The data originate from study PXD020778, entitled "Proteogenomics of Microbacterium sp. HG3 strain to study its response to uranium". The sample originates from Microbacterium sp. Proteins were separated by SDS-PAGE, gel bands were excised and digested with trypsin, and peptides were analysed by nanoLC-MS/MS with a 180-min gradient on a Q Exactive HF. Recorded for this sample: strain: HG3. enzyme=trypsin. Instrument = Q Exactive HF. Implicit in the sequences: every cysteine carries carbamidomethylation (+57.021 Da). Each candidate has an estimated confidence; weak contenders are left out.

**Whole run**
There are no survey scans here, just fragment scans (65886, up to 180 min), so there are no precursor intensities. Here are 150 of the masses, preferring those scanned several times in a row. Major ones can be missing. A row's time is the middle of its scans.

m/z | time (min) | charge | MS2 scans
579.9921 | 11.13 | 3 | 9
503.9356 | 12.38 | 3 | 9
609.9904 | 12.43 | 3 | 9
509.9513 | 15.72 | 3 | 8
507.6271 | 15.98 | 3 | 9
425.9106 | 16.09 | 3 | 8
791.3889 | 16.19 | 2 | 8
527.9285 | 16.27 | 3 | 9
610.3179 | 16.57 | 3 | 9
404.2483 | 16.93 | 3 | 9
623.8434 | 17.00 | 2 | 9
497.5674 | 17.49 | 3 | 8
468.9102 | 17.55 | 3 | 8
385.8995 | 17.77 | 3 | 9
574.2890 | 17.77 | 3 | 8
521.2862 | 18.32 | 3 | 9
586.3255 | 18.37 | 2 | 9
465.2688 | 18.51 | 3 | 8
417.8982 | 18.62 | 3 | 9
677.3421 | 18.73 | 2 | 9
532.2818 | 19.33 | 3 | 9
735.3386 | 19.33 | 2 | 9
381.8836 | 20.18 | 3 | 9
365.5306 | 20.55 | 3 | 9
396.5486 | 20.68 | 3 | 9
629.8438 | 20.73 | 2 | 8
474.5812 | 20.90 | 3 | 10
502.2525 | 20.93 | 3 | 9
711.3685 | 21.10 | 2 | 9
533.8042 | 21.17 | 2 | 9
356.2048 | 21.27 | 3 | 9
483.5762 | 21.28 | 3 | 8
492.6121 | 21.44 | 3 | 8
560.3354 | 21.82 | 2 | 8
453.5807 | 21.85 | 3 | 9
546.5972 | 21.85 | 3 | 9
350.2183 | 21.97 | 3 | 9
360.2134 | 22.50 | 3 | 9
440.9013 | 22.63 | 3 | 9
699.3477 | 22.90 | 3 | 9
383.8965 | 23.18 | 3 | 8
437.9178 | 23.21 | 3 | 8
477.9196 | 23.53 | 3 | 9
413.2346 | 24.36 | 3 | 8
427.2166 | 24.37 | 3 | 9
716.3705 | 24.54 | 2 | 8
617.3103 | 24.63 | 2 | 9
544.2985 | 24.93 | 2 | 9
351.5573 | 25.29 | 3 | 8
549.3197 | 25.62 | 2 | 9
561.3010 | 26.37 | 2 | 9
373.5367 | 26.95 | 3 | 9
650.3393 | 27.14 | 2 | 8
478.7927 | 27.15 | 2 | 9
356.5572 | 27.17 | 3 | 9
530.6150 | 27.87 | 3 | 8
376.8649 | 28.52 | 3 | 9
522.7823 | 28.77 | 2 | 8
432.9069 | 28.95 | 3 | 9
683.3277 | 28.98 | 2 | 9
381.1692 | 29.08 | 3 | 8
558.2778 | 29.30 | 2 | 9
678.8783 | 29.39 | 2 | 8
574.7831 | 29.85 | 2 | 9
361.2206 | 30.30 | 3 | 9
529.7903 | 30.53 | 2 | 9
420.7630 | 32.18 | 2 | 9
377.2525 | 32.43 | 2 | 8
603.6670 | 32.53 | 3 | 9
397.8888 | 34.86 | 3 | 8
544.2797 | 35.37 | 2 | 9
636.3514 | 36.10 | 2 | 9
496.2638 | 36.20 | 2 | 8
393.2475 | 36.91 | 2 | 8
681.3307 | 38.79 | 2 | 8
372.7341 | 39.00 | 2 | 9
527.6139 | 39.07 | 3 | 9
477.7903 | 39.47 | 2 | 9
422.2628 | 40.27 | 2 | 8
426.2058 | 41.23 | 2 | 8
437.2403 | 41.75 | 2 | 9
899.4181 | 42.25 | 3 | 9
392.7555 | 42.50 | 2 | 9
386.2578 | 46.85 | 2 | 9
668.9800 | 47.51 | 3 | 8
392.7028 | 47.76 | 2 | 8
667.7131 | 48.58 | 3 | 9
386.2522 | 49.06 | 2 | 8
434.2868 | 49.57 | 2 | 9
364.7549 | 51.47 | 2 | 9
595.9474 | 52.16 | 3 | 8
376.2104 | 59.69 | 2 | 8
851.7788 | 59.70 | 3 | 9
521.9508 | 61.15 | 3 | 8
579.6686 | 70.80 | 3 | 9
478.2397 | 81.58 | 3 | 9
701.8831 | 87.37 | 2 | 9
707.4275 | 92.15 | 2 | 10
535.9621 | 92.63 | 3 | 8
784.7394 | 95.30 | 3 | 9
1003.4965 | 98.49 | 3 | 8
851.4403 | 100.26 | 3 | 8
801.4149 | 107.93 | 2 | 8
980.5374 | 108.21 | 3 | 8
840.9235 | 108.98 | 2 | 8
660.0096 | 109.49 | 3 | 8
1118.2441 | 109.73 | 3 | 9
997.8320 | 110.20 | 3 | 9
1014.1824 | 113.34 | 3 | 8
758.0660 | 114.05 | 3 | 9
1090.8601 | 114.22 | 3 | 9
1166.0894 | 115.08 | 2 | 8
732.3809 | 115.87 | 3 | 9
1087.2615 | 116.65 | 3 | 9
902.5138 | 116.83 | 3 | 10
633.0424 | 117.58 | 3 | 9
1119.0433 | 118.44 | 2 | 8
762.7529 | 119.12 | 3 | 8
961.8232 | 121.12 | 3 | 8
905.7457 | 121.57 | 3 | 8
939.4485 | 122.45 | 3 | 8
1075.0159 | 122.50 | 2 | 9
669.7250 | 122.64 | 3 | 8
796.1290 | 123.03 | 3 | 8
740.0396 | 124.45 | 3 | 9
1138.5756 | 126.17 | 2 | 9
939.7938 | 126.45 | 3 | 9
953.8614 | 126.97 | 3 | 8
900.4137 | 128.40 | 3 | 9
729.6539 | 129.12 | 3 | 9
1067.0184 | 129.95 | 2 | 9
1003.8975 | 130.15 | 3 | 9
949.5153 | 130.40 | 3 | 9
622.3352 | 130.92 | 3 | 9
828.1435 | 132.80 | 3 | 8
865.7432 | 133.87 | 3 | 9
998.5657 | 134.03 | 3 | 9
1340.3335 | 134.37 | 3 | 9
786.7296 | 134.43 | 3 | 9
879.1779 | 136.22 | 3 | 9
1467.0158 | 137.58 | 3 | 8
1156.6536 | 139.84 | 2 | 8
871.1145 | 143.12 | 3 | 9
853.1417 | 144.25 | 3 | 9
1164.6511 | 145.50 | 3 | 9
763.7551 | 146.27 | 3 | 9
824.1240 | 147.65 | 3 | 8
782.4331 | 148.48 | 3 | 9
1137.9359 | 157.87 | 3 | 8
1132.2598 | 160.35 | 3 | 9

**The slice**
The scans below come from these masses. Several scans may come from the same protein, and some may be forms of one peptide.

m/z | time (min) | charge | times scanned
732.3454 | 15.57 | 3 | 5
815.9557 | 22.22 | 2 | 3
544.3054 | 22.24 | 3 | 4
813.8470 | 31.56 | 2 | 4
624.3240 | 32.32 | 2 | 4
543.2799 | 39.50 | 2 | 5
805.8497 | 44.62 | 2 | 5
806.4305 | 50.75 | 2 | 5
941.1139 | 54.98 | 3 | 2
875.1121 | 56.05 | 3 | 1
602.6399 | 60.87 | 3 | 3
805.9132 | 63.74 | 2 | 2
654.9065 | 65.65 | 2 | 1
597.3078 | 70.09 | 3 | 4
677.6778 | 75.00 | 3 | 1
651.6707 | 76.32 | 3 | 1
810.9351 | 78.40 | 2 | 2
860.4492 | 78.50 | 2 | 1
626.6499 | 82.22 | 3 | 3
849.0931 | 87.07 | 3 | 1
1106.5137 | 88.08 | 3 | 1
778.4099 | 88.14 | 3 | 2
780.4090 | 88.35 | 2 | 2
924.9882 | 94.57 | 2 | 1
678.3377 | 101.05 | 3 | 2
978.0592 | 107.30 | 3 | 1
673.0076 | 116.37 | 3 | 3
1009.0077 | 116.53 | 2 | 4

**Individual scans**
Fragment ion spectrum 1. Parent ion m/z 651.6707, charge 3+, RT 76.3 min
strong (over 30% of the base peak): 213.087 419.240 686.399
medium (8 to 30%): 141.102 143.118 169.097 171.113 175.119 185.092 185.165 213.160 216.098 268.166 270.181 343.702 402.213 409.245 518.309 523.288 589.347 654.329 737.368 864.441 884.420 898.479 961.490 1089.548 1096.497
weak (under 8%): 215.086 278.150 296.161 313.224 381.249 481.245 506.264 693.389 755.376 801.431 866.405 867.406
Labelled peaks: 141.102: int AP-CO, 143.118: a2, 169.097: int AP, 171.113: b2, 175.119: y1, 185.092: int PD-CO, 213.087: int PD, 268.166: b3, 278.150: int PPT-H2O, 296.161: int PPT, 343.702: y6^2+, 402.213: y3-NH3, 409.245: int PPTI, 419.240: y3, 518.309: y4, 523.288: int PPTIN, 589.347: y5, 654.329: int PPTINM, 686.399: y6, 693.389: b7, 801.431: y7, 898.479: y8
Peptide matches:
#1 VAPPTINMTEPDPAVPFR at M+1 (prob. 90%)
Likely co-fragmented peptide: VLGAPPFSWATR (2+), giving 213.160: b2, 270.181: b3, 864.441: y7, 961.490: y8, 1089.548: y10

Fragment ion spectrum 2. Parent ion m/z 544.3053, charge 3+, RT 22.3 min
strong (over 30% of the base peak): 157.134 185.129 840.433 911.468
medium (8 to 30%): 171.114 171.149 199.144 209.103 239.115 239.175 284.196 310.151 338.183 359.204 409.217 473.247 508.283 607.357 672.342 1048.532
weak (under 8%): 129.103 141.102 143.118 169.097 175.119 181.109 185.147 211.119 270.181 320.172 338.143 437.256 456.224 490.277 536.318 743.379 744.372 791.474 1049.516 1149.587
Labelled peaks: 141.102: int AP-CO, 143.118: int AV-CO, 157.134: a2, 169.097: int AP, 171.114: int AV, 171.149: int VV-CO, 175.119: y1, 181.109: int HA-CO, 185.129: b2, 199.144: int VV, 209.103: int HA, 211.119: int TH-CO, 239.115: int TH, 270.181: int AVV, 284.196: b3, 310.151: int THA, 320.172: int VTH-H2O, 338.183: int VTH, 359.204: y3, 409.217: int VTHA, 456.224: y4-NH3, 473.247: y4, 672.342: y7, 743.379: y8, 791.474: b8, 840.433: y9, 911.468: y10, 1048.532: y11
Peptide matches:
#1 LAVVVTHAPAGAANPSR (prob. 99%)

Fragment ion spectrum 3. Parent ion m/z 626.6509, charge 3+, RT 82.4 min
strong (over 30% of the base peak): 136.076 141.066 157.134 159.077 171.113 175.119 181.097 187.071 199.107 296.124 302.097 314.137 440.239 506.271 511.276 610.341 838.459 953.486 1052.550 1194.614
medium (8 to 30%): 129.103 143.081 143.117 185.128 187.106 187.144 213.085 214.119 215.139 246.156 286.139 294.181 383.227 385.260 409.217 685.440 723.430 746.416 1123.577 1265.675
Labelled peaks: 143.081: int AA, 143.117: int AV-CO, 157.134: int LA-CO, 159.077: a2, 171.113: int AV, 175.119: y1, 181.097: int PT-H2O, 185.128: int LA, 187.071: b2, 187.144: int TL-CO, 199.107: int PT, 214.119: int AAA, 215.139: int TL, 246.156: y2, 286.139: int AVD, 296.124: int DPT-H2O, 302.097: b3, 314.137: int DPT, 383.227: int PTLA, 440.239: y4, 511.276: y5, 610.341: y6, 723.430: y7, 838.459: y8, 953.486: y9, 1052.550: y10, 1123.577: y11, 1194.614: y12, 1265.675: y13
Peptide matches:
#1 GEDPTLAAAVDDLVAGHAR (prob. 99%)

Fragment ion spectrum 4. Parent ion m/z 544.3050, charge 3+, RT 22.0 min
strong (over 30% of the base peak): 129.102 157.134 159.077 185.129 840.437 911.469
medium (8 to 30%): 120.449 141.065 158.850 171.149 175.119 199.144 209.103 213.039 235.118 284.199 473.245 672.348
The same precursor as scan 2 and at about the same time. Shared peaks include scan 2's b2, b3, y1, y4, y7, y9 and y10.
Labelled peaks: 157.134: a2, 171.149: int VV-CO, 175.119: y1, 185.129: b2, 199.144: int VV, 209.103: int HA, 284.199: b3, 473.245: y4, 672.348: y7, 840.437: y9, 911.469: y10
Peptide matches:
#1 LAVVVTHAPAGAANPSR (prob. 90%)

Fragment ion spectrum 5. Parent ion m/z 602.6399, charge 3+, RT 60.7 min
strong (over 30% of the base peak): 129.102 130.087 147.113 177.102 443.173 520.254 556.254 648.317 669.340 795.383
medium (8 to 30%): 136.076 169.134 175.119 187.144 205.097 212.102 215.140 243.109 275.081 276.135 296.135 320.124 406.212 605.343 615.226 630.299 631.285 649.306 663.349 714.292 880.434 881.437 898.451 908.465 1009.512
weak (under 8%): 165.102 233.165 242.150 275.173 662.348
Labelled peaks: 129.102: y1-H2O, 130.087: y1-NH3, 147.113: y1, 187.144: int TL-CO, 215.140: int TL, 242.150: int LQ, 243.109: int QN, 275.081: int NC, 276.135: int FQ, 296.135: b3, 406.212: y3, 443.173: b4, 520.254: y4, 556.254: b5, 605.343: b6-CH4SO, 631.285: y5-NH3, 648.317: y5, 669.340: b6, 795.383: y6, 880.434: b8-H2O, 881.437: b8-H2O isotope, 898.451: b8, 908.465: y7, 1009.512: y8
Peptide matches:
#1 TGHM(ox)ILQTLFQNCVK (prob. 99%)

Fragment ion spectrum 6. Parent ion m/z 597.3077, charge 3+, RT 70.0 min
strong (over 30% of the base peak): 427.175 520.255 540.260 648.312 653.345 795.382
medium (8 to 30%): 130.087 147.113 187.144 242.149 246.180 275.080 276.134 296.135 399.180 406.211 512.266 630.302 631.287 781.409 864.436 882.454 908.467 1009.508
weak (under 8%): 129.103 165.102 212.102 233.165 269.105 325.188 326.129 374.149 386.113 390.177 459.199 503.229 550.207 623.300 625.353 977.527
Against scan 5, the neutral mass is about 16.00 Da lighter. The peaks in common include that scan's b3, y1, y3, y4, y5, y6, y7 and y8. Moved by the same mass: scan 5's b4 to 427.175, b5 to 540.260, b6 to 653.345, b8 to 882.454.
Labelled peaks: 129.103: y1-H2O, 130.087: y1-NH3, 147.113: y1, 242.149: int LQ, 246.180: y2, 269.105: int HM, 275.080: int NC, 276.134: int FQ, 296.135: b3, 326.129: int GHM, 374.149: int NCV, 390.177: int FQN, 399.180: a4, 406.211: y3, 427.175: b4, 503.229: y4-NH3, 512.266: a5, 520.255: y4, 540.260: b5, 550.207: int FQNC, 625.353: a6, 631.287: y5-NH3, 648.312: y5, 653.345: b6, 781.409: b7, 795.382: y6, 864.436: b8-H2O, 882.454: b8, 908.467: y7, 977.527: b9-H2O, 1009.508: y8
Peptide matches:
#1 TGHMILQTLFQNCVK (prob. 99%)

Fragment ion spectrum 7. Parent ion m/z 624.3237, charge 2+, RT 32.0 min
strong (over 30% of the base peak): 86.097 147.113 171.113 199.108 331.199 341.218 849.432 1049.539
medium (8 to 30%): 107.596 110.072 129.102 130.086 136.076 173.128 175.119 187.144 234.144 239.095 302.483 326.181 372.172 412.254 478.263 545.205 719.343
Labelled peaks: 86.097: imm. L/I, 110.072: imm. H, 129.102: y1-H2O, 130.086: y1-NH3, 136.076: imm. Y, 147.113: y1, 171.113: a2, 199.108: b2, 234.144: y2, 331.199: y3, 478.263: y4, 849.432: y7, 1049.539: y9
Peptide matches:
#1 TPSLYAHFPSK (prob. 99%)

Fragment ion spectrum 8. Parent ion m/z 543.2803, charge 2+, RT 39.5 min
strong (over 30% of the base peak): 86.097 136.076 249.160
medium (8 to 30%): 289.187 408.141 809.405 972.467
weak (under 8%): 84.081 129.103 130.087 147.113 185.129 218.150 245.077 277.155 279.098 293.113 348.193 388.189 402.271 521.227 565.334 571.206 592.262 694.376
Labelled peaks: 84.081: imm. K-NH3, 86.097: imm. L/I, 129.103: y1-H2O, 130.087: y1-NH3, 136.076: imm. Y, 147.113: y1, 185.129: int LA, 218.150: y2, 245.077: int DE, 249.160: a2, 277.155: b2, 279.098: int YD, 289.187: y3, 293.113: int EY, 348.193: int YLA, 402.271: y4, 408.141: int YDE, 521.227: b4, 565.334: y5, 571.206: int YDEY, 694.376: y6, 809.405: y7, 972.467: y8
Peptide matches:
#1 IYDEYLAAK (prob. 99%)

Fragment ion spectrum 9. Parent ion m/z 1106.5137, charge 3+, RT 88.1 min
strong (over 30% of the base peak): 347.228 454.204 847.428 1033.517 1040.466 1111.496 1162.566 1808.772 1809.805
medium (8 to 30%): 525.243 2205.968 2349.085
Labelled peaks: 347.228: y3, 454.204: b5, 525.243: b6, 847.428: y7, 1033.517: y8, 1040.466: b12, 1111.496: b13, 1162.566: y9, 1808.772: y14, 2205.968: y18
Peptide matches:
#1 SHTGAAQGGMAAALANVEEDSWEWHTFDTVK at M+1 (prob. 85%)

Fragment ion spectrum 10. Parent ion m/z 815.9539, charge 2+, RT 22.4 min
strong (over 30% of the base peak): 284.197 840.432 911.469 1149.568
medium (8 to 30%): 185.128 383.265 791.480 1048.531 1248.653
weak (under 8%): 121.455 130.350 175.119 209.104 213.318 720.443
Same neutral mass as scan 4, at another charge and at about the same time. Shared peaks include that scan's b2, b3, y1, y9 and y10.
Labelled peaks: 175.119: y1, 185.128: b2, 209.104: int HA, 284.197: b3, 383.265: b4, 720.443: b7, 791.480: b8, 840.432: y9, 911.469: y10, 1048.531: y11, 1149.568: y12, 1248.653: y13
Peptide matches:
#1 LAVVVTHAPAGAANPSR (prob. 99%)

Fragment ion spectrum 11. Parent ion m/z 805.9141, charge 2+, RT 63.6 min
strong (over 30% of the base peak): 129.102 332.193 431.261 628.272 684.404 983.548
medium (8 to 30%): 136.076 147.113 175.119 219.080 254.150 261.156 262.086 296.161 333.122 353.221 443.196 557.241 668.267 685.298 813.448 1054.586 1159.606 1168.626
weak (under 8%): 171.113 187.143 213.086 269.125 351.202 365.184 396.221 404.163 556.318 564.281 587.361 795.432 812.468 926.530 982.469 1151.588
Labelled peaks: 129.102: y1-H2O, 147.113: y1, 171.113: int GL, 219.080: int AM(ox), 254.150: int PGV, 261.156: y2, 262.086: int M(ox)N, 296.161: b3, 332.193: y3, 333.122: int AM(ox)N, 353.221: int PGVV, 404.163: int AM(ox)NA, 431.261: y4, 443.196: b4, 557.241: b5, 564.281: b6-CH4SO, 628.272: b6, 668.267: b7-NH3, 684.404: y7, 685.298: b7, 795.432: y8-H2O, 813.448: y8, 926.530: y9, 983.548: y10, 1054.586: y11, 1168.626: y12
Peptide matches:
#1 (pyro)-QIAM(ox)NAGLEPGVVANK (prob. 99%)

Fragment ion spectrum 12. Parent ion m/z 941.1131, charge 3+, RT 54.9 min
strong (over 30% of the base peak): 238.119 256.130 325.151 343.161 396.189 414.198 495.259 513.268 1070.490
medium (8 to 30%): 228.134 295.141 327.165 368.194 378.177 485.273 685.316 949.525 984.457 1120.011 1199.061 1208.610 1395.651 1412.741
Labelled peaks: -
Peptide matches: unassigned

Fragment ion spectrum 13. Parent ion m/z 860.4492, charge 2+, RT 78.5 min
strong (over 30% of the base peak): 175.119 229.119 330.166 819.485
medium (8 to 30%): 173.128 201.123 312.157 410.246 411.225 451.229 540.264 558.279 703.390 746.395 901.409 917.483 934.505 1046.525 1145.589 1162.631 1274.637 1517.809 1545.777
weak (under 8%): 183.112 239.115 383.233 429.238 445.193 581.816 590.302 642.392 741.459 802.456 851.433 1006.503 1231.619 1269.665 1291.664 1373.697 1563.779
Labelled peaks: 175.119: y1, 201.123: a2, 229.119: b2, 312.157: b3-H2O, 330.166: b3, 411.225: b4-H2O, 429.238: b4, 445.193: int DTVE, 451.229: y3, 540.264: b5-H2O, 558.279: b5, 581.816: y9^2+, 590.302: y4-NH3, 703.390: y5-NH3, 746.395: y12^2+, 802.456: y6-NH3, 819.485: y6, 851.433: precursor-H2O^2+, 901.409: b8, 917.483: y7-NH3, 934.505: y7, 1046.525: y8-NH3, 1145.589: y9-NH3, 1162.631: y9, 1269.665: b11, 1274.637: y10-NH3, 1291.664: y10, 1373.697: y11-NH3, 1545.777: b13
Peptide matches:
#1 LDTVEVEDVLRFER (prob. 99%)

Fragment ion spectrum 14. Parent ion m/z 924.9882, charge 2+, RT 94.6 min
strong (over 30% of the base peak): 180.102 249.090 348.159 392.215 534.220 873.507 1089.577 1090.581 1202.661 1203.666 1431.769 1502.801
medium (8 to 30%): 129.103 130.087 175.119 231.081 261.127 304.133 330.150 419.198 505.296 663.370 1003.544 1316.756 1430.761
Labelled peaks: 129.103: y1-H2O, 130.087: y1-NH3, 231.081: b2-H2O, 249.090: b2, 330.150: b3-H2O, 348.159: b3, 392.215: y4, 419.198: b4, 505.296: y5, 534.220: b5, 663.370: y7, 873.507: y9, 1089.577: y11, 1202.661: y12, 1430.761: y14
Peptide matches:
#1 M(ox)TVADIISEPLSAIGTSK (prob. 99%)

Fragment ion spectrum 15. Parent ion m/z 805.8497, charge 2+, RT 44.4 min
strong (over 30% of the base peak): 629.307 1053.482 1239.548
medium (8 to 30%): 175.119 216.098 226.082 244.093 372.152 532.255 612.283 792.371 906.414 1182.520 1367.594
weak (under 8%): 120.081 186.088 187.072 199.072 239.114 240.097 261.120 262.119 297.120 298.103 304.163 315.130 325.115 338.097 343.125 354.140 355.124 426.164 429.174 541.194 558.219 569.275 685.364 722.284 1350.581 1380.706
Labelled peaks: 120.081: imm. F, 175.119: y1, 186.088: int QG, 187.072: int GE, 216.098: a2, 226.082: b2-H2O, 244.093: b2, 262.119: int FN, 297.120: int EQG-H2O, 304.163: y2, 315.130: int EQG, 354.140: b3-H2O, 355.124: b3-NH3, 372.152: b3, 429.174: b4, 532.255: y4, 541.194: b5-NH3, 558.219: b5, 612.283: y5-NH3, 629.307: y5, 792.371: y6, 906.414: y7, 1053.482: y8, 1182.520: y9, 1239.548: y10, 1350.581: y11-NH3, 1367.594: y11
Peptide matches:
#1 NEQGEFNYPPMER (prob. 99%)

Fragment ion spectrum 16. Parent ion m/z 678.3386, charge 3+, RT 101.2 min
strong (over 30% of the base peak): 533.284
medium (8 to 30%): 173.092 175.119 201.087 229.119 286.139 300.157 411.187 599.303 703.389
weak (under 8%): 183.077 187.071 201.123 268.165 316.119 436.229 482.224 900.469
Labelled peaks: 173.092: a2, 175.119: y1, 183.077: b2-H2O, 187.071: int DA, 201.087: b2, 201.123: int ID-CO, 229.119: int ID, 268.165: int GLP, 286.139: int DAV, 300.157: int AID, 411.187: b4-H2O, 436.229: y3, 482.224: b5-H2O, 533.284: y4, 599.303: b6, 703.389: y6, 900.469: y8-CH4SO
Peptide matches:
#1 EAIDAVIDLENM(ox)GLPFNR (prob. 90%)

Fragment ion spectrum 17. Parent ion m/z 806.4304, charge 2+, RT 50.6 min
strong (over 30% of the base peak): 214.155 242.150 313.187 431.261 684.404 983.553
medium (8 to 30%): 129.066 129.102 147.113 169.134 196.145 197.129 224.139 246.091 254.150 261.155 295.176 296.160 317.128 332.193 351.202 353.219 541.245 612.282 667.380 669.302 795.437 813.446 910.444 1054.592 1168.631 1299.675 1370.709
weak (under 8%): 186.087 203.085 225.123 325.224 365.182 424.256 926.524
Relative to scan 11, the neutral mass is about 1.03 Da heavier. The peaks in common include that scan's y3, y4, y7, y8, y9, y10, y11 and y12.
Labelled peaks: 129.066: int AG, 129.102: y1-H2O, 147.113: y1, 186.087: int NA, 203.085: int AM, 214.155: a2, 224.139: b2-H2O, 225.123: b2-NH3, 242.150: b2, 246.091: int MN, 254.150: int PGV, 261.155: y2, 295.176: b3-H2O, 296.160: b3-NH3, 313.187: b3, 317.128: int AMN, 332.193: y3, 353.219: int PGVV, 424.256: int PGVVA, 431.261: y4, 541.245: b5-NH3, 612.282: b6-NH3, 667.380: y7-NH3, 669.302: b7-NH3, 684.404: y7, 795.437: y8-H2O, 813.446: y8, 910.444: b9-H2O, 926.524: y9, 983.553: y10, 1054.592: y11, 1168.631: y12, 1299.675: y13, 1370.709: y14
Peptide matches:
#1 QIAMNAGLEPGVVANK (prob. 99%)

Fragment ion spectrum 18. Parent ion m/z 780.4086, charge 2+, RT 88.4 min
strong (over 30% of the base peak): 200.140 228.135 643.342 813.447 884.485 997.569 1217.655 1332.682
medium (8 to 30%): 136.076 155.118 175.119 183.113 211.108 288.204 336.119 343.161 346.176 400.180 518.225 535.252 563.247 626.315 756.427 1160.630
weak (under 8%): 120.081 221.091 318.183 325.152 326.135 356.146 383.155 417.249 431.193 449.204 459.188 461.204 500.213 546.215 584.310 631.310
Labelled peaks: 136.076: imm. Y, 175.119: y1, 200.140: a2, 211.108: b2-NH3, 221.091: int GY, 228.135: b2, 288.204: y2, 325.152: b3-H2O, 326.135: b3-NH3, 336.119: int DGY, 343.161: b3, 356.146: int PEE, 383.155: b4-NH3, 400.180: b4, 417.249: y3, 449.204: int LDGY, 535.252: a5, 546.215: b5-NH3, 563.247: b5, 626.315: y5-NH3, 643.342: y5, 756.427: y6, 813.447: y7, 884.485: y8, 997.569: y9, 1160.630: y10, 1217.655: y11, 1332.682: y12
Peptide matches:
#1 NLDGYLAGIPEELR (prob. 99%)

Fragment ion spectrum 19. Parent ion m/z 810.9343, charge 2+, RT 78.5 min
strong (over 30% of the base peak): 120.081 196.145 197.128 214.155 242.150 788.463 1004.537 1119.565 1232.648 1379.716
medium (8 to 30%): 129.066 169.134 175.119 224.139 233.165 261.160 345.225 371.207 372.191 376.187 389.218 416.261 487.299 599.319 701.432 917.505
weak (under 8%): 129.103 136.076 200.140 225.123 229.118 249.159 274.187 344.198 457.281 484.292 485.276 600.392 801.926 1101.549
Labelled peaks: 120.081: imm. F, 175.119: y1, 214.155: a2, 224.139: b2-H2O, 225.123: b2-NH3, 229.118: int LD, 233.165: int IF-CO, 242.150: b2, 261.160: int IF, 274.187: y2, 345.225: y3, 371.207: b3-H2O, 372.191: b3-NH3, 376.187: int FLD, 389.218: b3, 416.261: y4, 484.292: b4-H2O, 485.276: b4-NH3, 487.299: y5, 599.319: b5-H2O, 701.432: y7, 788.463: y8, 801.926: precursor-H2O^2+, 917.505: y9, 1004.537: y10, 1101.549: y11-H2O, 1119.565: y11, 1232.648: y12, 1379.716: y13
Peptide matches:
#1 QIFLDSESTLAAAVR (prob. 99%)

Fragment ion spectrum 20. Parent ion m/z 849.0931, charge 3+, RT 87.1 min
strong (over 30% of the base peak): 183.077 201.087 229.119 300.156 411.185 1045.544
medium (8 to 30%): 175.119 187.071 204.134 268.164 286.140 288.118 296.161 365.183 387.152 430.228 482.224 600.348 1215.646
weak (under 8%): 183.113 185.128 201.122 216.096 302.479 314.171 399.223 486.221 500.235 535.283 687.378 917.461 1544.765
Relative to scan 16, the neutral mass is about 512.26 Da heavier. Shared peaks include that scan's b2. Moved by the same mass: scan 16's y1 to 687.378 (y6 here), y4 to 1045.544 (y9 here), y6 to 1215.646 (y11 here).
Labelled peaks: 183.077: b2-H2O, 185.128: int AI, 187.071: int DA, 201.087: b2, 201.122: int ID-CO, 204.134: y2, 229.119: int ID, 268.164: int GLP, 286.140: int DAV, 296.161: b3-H2O, 300.156: int AID, 314.171: b3, 399.223: int IDAV, 411.185: b4-H2O, 430.228: y4, 482.224: b5-H2O, 500.235: b5, 687.378: y6, 1045.544: y9, 1215.646: y11
Peptide matches:
#1 EAIDAVIDLENM(ox)GLPFNRTPEGK (prob. 90%)

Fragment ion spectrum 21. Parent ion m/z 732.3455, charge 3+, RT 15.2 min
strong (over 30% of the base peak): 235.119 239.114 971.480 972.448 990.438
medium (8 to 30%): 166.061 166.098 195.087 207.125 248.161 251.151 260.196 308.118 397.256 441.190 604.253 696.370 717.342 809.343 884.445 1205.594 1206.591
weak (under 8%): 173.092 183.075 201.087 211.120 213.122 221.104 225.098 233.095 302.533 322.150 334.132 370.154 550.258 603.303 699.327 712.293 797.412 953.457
Labelled peaks: 207.125: int PH-CO, 211.120: a2, 221.104: b4^2+, 225.098: int HS, 233.095: int TM, 235.119: int PH, 239.114: b2, 251.151: int HI, 260.196: y2, 322.150: int PHS, 370.154: b3, 397.256: y3, 441.190: b4, 550.258: int PSDHI, 603.303: y11^2+, 604.253: b5, 696.370: y6, 699.327: b6-H2O, 717.342: b6, 797.412: y7, 884.445: y8, 953.457: y9-H2O, 971.480: y9, 990.438: b9, 1205.594: y11
Peptide matches:
#1 HTMAYLTGDPHSSTPSDHIK (prob. 99%)

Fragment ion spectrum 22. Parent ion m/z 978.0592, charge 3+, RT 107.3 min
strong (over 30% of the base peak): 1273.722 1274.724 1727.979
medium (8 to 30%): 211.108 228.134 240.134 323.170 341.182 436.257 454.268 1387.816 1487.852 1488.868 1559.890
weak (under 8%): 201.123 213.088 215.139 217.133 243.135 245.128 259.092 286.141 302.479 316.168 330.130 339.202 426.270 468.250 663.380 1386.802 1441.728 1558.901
Labelled peaks: -
Peptide matches: none found

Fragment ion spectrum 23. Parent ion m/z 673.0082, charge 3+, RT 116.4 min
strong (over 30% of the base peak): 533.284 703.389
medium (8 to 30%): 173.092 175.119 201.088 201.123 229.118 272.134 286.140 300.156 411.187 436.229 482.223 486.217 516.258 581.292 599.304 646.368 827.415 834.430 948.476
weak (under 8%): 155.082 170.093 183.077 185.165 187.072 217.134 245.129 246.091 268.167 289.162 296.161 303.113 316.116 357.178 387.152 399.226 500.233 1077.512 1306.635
Compared with scan 16, the neutral mass is about 15.99 Da lighter. Shared peaks include scan 16's b2, b6, y1, y3, y4 and y6.
Labelled peaks: 173.092: a2, 175.119: y1, 183.077: b2-H2O, 187.072: int DA, 201.088: b2, 201.123: int ID-CO, 217.134: int PF-CO, 229.118: int ID, 245.129: int PF, 246.091: int NM, 268.167: int GLP, 272.134: y2-NH3, 286.140: int DAV, 289.162: y2, 296.161: b3-H2O, 300.156: int AID, 303.113: int NMG, 357.178: int LEN, 399.226: int IDAV, 411.187: b4-H2O, 436.229: y3, 482.223: b5-H2O, 500.233: b5, 516.258: y4-NH3, 533.284: y4, 581.292: b6-H2O, 599.304: b6, 646.368: y5, 703.389: y6, 827.415: b8, 834.430: y7, 948.476: y8, 1077.512: y9
Peptide matches:
#1 EAIDAVIDLENMGLPFNR (prob. 99%)

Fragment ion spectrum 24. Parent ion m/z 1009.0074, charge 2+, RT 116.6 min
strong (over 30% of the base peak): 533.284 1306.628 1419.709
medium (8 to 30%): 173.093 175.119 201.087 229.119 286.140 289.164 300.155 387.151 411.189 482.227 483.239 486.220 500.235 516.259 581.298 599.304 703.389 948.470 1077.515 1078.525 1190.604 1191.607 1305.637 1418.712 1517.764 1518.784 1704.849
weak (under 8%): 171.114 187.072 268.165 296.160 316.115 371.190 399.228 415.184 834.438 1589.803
Same neutral mass as scan 23, at another charge and at about the same time. The peaks in common include that scan's b6, y1, y2, y4, y6, y7, y8 and y9.
Labelled peaks: 171.114: int AV, 173.093: a2, 175.119: y1, 187.072: int DA, 201.087: b2, 229.119: int ID, 268.165: int GLP, 286.140: int DAV, 289.164: y2, 296.160: b3-H2O, 300.155: int AID, 371.190: int AIDA, 411.189: b4-H2O, 482.227: b5-H2O, 500.235: b5, 516.259: y4-NH3, 533.284: y4, 581.298: b6-H2O, 599.304: b6, 703.389: y6, 834.438: y7, 948.470: y8, 1077.515: y9, 1078.525: y9 isotope, 1190.604: y10, 1305.637: y11, 1418.712: y12
Peptide matches:
#1 EAIDAVIDLENMGLPFNR (prob. 99%)

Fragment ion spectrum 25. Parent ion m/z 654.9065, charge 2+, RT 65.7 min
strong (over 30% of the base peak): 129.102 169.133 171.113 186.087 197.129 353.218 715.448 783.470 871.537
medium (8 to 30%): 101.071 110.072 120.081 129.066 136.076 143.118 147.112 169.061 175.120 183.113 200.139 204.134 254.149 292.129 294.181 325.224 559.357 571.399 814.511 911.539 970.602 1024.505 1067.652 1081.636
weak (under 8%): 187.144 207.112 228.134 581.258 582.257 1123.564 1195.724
Labelled peaks: 143.118: a2, 171.113: b2, 175.120: y1, 254.149: int PVG, 353.218: int PVGV, 559.357: y5, 715.448: y7, 814.511: y8, 871.537: y9, 970.602: y10, 1067.652: y11, 1195.724: y13
Peptide matches:
#1 IGAPVGVGVLVTAR (prob. 99%)

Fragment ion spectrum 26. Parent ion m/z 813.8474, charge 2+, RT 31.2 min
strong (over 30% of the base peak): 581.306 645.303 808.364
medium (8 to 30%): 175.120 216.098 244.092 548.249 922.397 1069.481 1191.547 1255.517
Against scan 15, the neutral mass is about 16.00 Da heavier. The peaks in common include scan 15's b2 and y1. Moved by the same mass: that scan's y4 to 548.249, y5 to 645.303, y6 to 808.364, y7 to 922.397, y8 to 1069.481.
Labelled peaks: 175.120: y1, 216.098: a2, 244.092: b2, 548.249: y4, 581.306: y5-CH4SO, 645.303: y5, 808.364: y6, 922.397: y7, 1069.481: y8, 1191.547: y10-CH4SO, 1255.517: y10
Peptide matches:
#1 NEQGEFNYPPM(ox)ER (prob. 99%)

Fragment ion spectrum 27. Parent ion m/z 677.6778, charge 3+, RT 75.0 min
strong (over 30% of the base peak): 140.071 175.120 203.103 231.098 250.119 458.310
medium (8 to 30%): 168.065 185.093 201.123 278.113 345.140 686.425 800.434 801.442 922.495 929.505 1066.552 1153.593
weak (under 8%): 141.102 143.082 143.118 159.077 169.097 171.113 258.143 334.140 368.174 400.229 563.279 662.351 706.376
Labelled peaks: 143.118: int GL-CO, 171.113: int GL, 175.120: y1, 201.123: int LS, 203.103: a2, 231.098: b2, 250.119: int NY-CO, 258.143: int LSG, 278.113: int NY, 345.140: b3, 458.310: y4, 662.351: y12^2+, 686.425: y6, 801.442: y7, 929.505: y8, 1066.552: y9, 1153.593: y10
Peptide matches:
#1 TENYLSGLSHQDLDAVLR (prob. 99%)

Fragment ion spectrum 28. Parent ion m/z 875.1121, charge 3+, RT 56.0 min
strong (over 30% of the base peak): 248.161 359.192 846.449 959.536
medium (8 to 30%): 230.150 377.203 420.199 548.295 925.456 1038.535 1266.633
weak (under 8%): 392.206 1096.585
Labelled peaks: 230.150: y2-H2O, 248.161: y2, 359.192: y3-H2O, 377.203: y3, 392.206: a5, 420.199: b5, 548.295: b6, 846.449: y8, 925.456: b9, 959.536: y9, 1038.535: b10, 1096.585: y10, 1266.633: b12
Peptide matches:
#1 GAGPHKDYVLLDCTHLGAEVLETK (prob. 90%)

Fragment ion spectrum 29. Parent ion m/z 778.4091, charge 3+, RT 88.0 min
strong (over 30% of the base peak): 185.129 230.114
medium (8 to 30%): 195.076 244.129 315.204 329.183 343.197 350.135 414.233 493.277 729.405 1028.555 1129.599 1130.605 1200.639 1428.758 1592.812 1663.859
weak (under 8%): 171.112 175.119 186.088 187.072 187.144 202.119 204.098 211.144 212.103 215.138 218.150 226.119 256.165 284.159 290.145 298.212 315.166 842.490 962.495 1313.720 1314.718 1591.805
Labelled peaks: 171.112: int VA, 185.129: int LA, 187.072: int GE, 202.119: a2, 212.103: b2-H2O, 218.150: y2, 226.119: int VSG-H2O, 230.114: b2, 244.129: int VSG, 256.165: int GVV, 315.166: int QVS, 329.183: b3, 343.197: int VSGV, 350.135: int AYD, 493.277: y4, 729.405: y6, 842.490: y7, 1028.555: y9, 1129.599: y10, 1130.605: y10 isotope, 1200.639: y11, 1313.720: y12, 1314.718: y12 isotope, 1428.758: y13, 1591.805: y14, 1592.812: y14 isotope
Peptide matches:
#1 TQVSGVVAYDLATGELHVFQAK (prob. 99%)

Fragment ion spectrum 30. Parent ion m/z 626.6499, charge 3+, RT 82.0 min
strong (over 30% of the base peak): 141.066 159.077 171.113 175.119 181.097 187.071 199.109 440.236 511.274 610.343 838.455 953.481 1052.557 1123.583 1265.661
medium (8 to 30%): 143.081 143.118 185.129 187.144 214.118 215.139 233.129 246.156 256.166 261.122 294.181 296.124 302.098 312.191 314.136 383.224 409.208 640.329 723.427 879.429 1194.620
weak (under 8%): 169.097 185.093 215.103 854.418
The same precursor as scan 3 and at about the same time. Recurring here: that scan's y6, y7, y8, y9, y10, y11, y12 and y13.
Labelled peaks: 143.081: int AA, 143.118: int AV-CO, 159.077: a2, 171.113: int AV, 175.119: y1, 181.097: int PT-H2O, 185.129: int LA, 187.071: b2, 187.144: int TL-CO, 199.109: int PT, 214.118: int AAA, 215.103: int VD, 215.139: int TL, 246.156: y2, 256.166: int LAA, 294.181: int PTL-H2O, 296.124: int DPT-H2O, 302.098: b3, 312.191: int PTL, 314.136: int DPT, 440.236: y4, 511.274: y5, 610.343: y6, 723.427: y7, 838.455: y8, 953.481: y9, 1052.557: y10, 1123.583: y11, 1194.620: y12, 1265.661: y13
Peptide matches:
#1 GEDPTLAAAVDDLVAGHAR (prob. 99%)

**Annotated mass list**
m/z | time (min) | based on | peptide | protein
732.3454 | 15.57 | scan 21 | HTMAYLTGDPHSSTPSDHIK | sdhA
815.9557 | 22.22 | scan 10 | LAVVVTHAPAGAANPSR | -
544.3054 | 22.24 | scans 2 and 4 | LAVVVTHAPAGAANPSR | -
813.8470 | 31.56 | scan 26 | NEQGEFNYPPM(ox)ER | sdhA
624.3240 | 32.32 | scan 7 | TPSLYAHFPSK | TetR/AcrR family transcriptional regulator (A0AAJ5VBY1)
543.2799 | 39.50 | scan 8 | IYDEYLAAK | -
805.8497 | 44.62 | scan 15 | NEQGEFNYPPMER | sdhA
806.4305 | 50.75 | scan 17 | QIAMNAGLEPGVVANK | -
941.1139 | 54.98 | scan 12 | unknown | -
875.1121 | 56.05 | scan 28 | GAGPHKDYVLLDCTHLGAEVLETK | sdhA
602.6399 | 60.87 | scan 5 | TGHM(ox)ILQTLFQNCVK | sdhA
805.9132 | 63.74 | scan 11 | (pyro)-QIAM(ox)NAGLEPGVVANK | -
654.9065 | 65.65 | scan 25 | IGAPVGVGVLVTAR | -
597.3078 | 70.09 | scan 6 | TGHMILQTLFQNCVK | sdhA
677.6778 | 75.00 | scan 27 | TENYLSGLSHQDLDAVLR | -
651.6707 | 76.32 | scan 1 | VAPPTINMTEPDPAVPFR at M+1 | 3-oxoacyl-[acyl-carrier-protein] synthase 2 (A0AAJ6AT20)
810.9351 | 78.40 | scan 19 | QIFLDSESTLAAAVR | TetR/AcrR family transcriptional regulator (A0AAJ5VBY1)
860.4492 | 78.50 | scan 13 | LDTVEVEDVLRFER | -
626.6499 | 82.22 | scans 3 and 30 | GEDPTLAAAVDDLVAGHAR | -
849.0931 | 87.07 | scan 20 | EAIDAVIDLENM(ox)GLPFNRTPEGK | sdhA
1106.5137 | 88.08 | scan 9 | SHTGAAQGGMAAALANVEEDSWEWHTFDTVK at M+1 | sdhA
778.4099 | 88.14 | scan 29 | TQVSGVVAYDLATGELHVFQAK | sdhA
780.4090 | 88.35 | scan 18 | NLDGYLAGIPEELR | -
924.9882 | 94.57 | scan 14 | M(ox)TVADIISEPLSAIGTSK | -
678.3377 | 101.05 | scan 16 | EAIDAVIDLENM(ox)GLPFNR | sdhA
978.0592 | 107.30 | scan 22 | unknown | -
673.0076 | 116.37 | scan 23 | EAIDAVIDLENMGLPFNR | sdhA
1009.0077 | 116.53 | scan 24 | EAIDAVIDLENMGLPFNR | sdhA

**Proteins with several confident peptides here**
- Scans 5, 6, 9, 15, 16, 20, 21, 23, 24, 26, 28 and 29: 8 peptides of Succinate dehydrogenase flavoprotein subunit (sdhA, A0A4Y4B7Z2, Microbacterium maritypicum). These scans cover residues 54-84, 101-123, 151-165, 189-210, 316-339, 564-583 and 594-606 of its 608 residues.
- Scans 7 and 19: 2 peptides of TetR/AcrR family transcriptional regulator (PWF71_01855, A0AAJ5VBY1, Microbacterium maritypicum). These scans cover residues 36-46 and 119-133 of its 193 residues.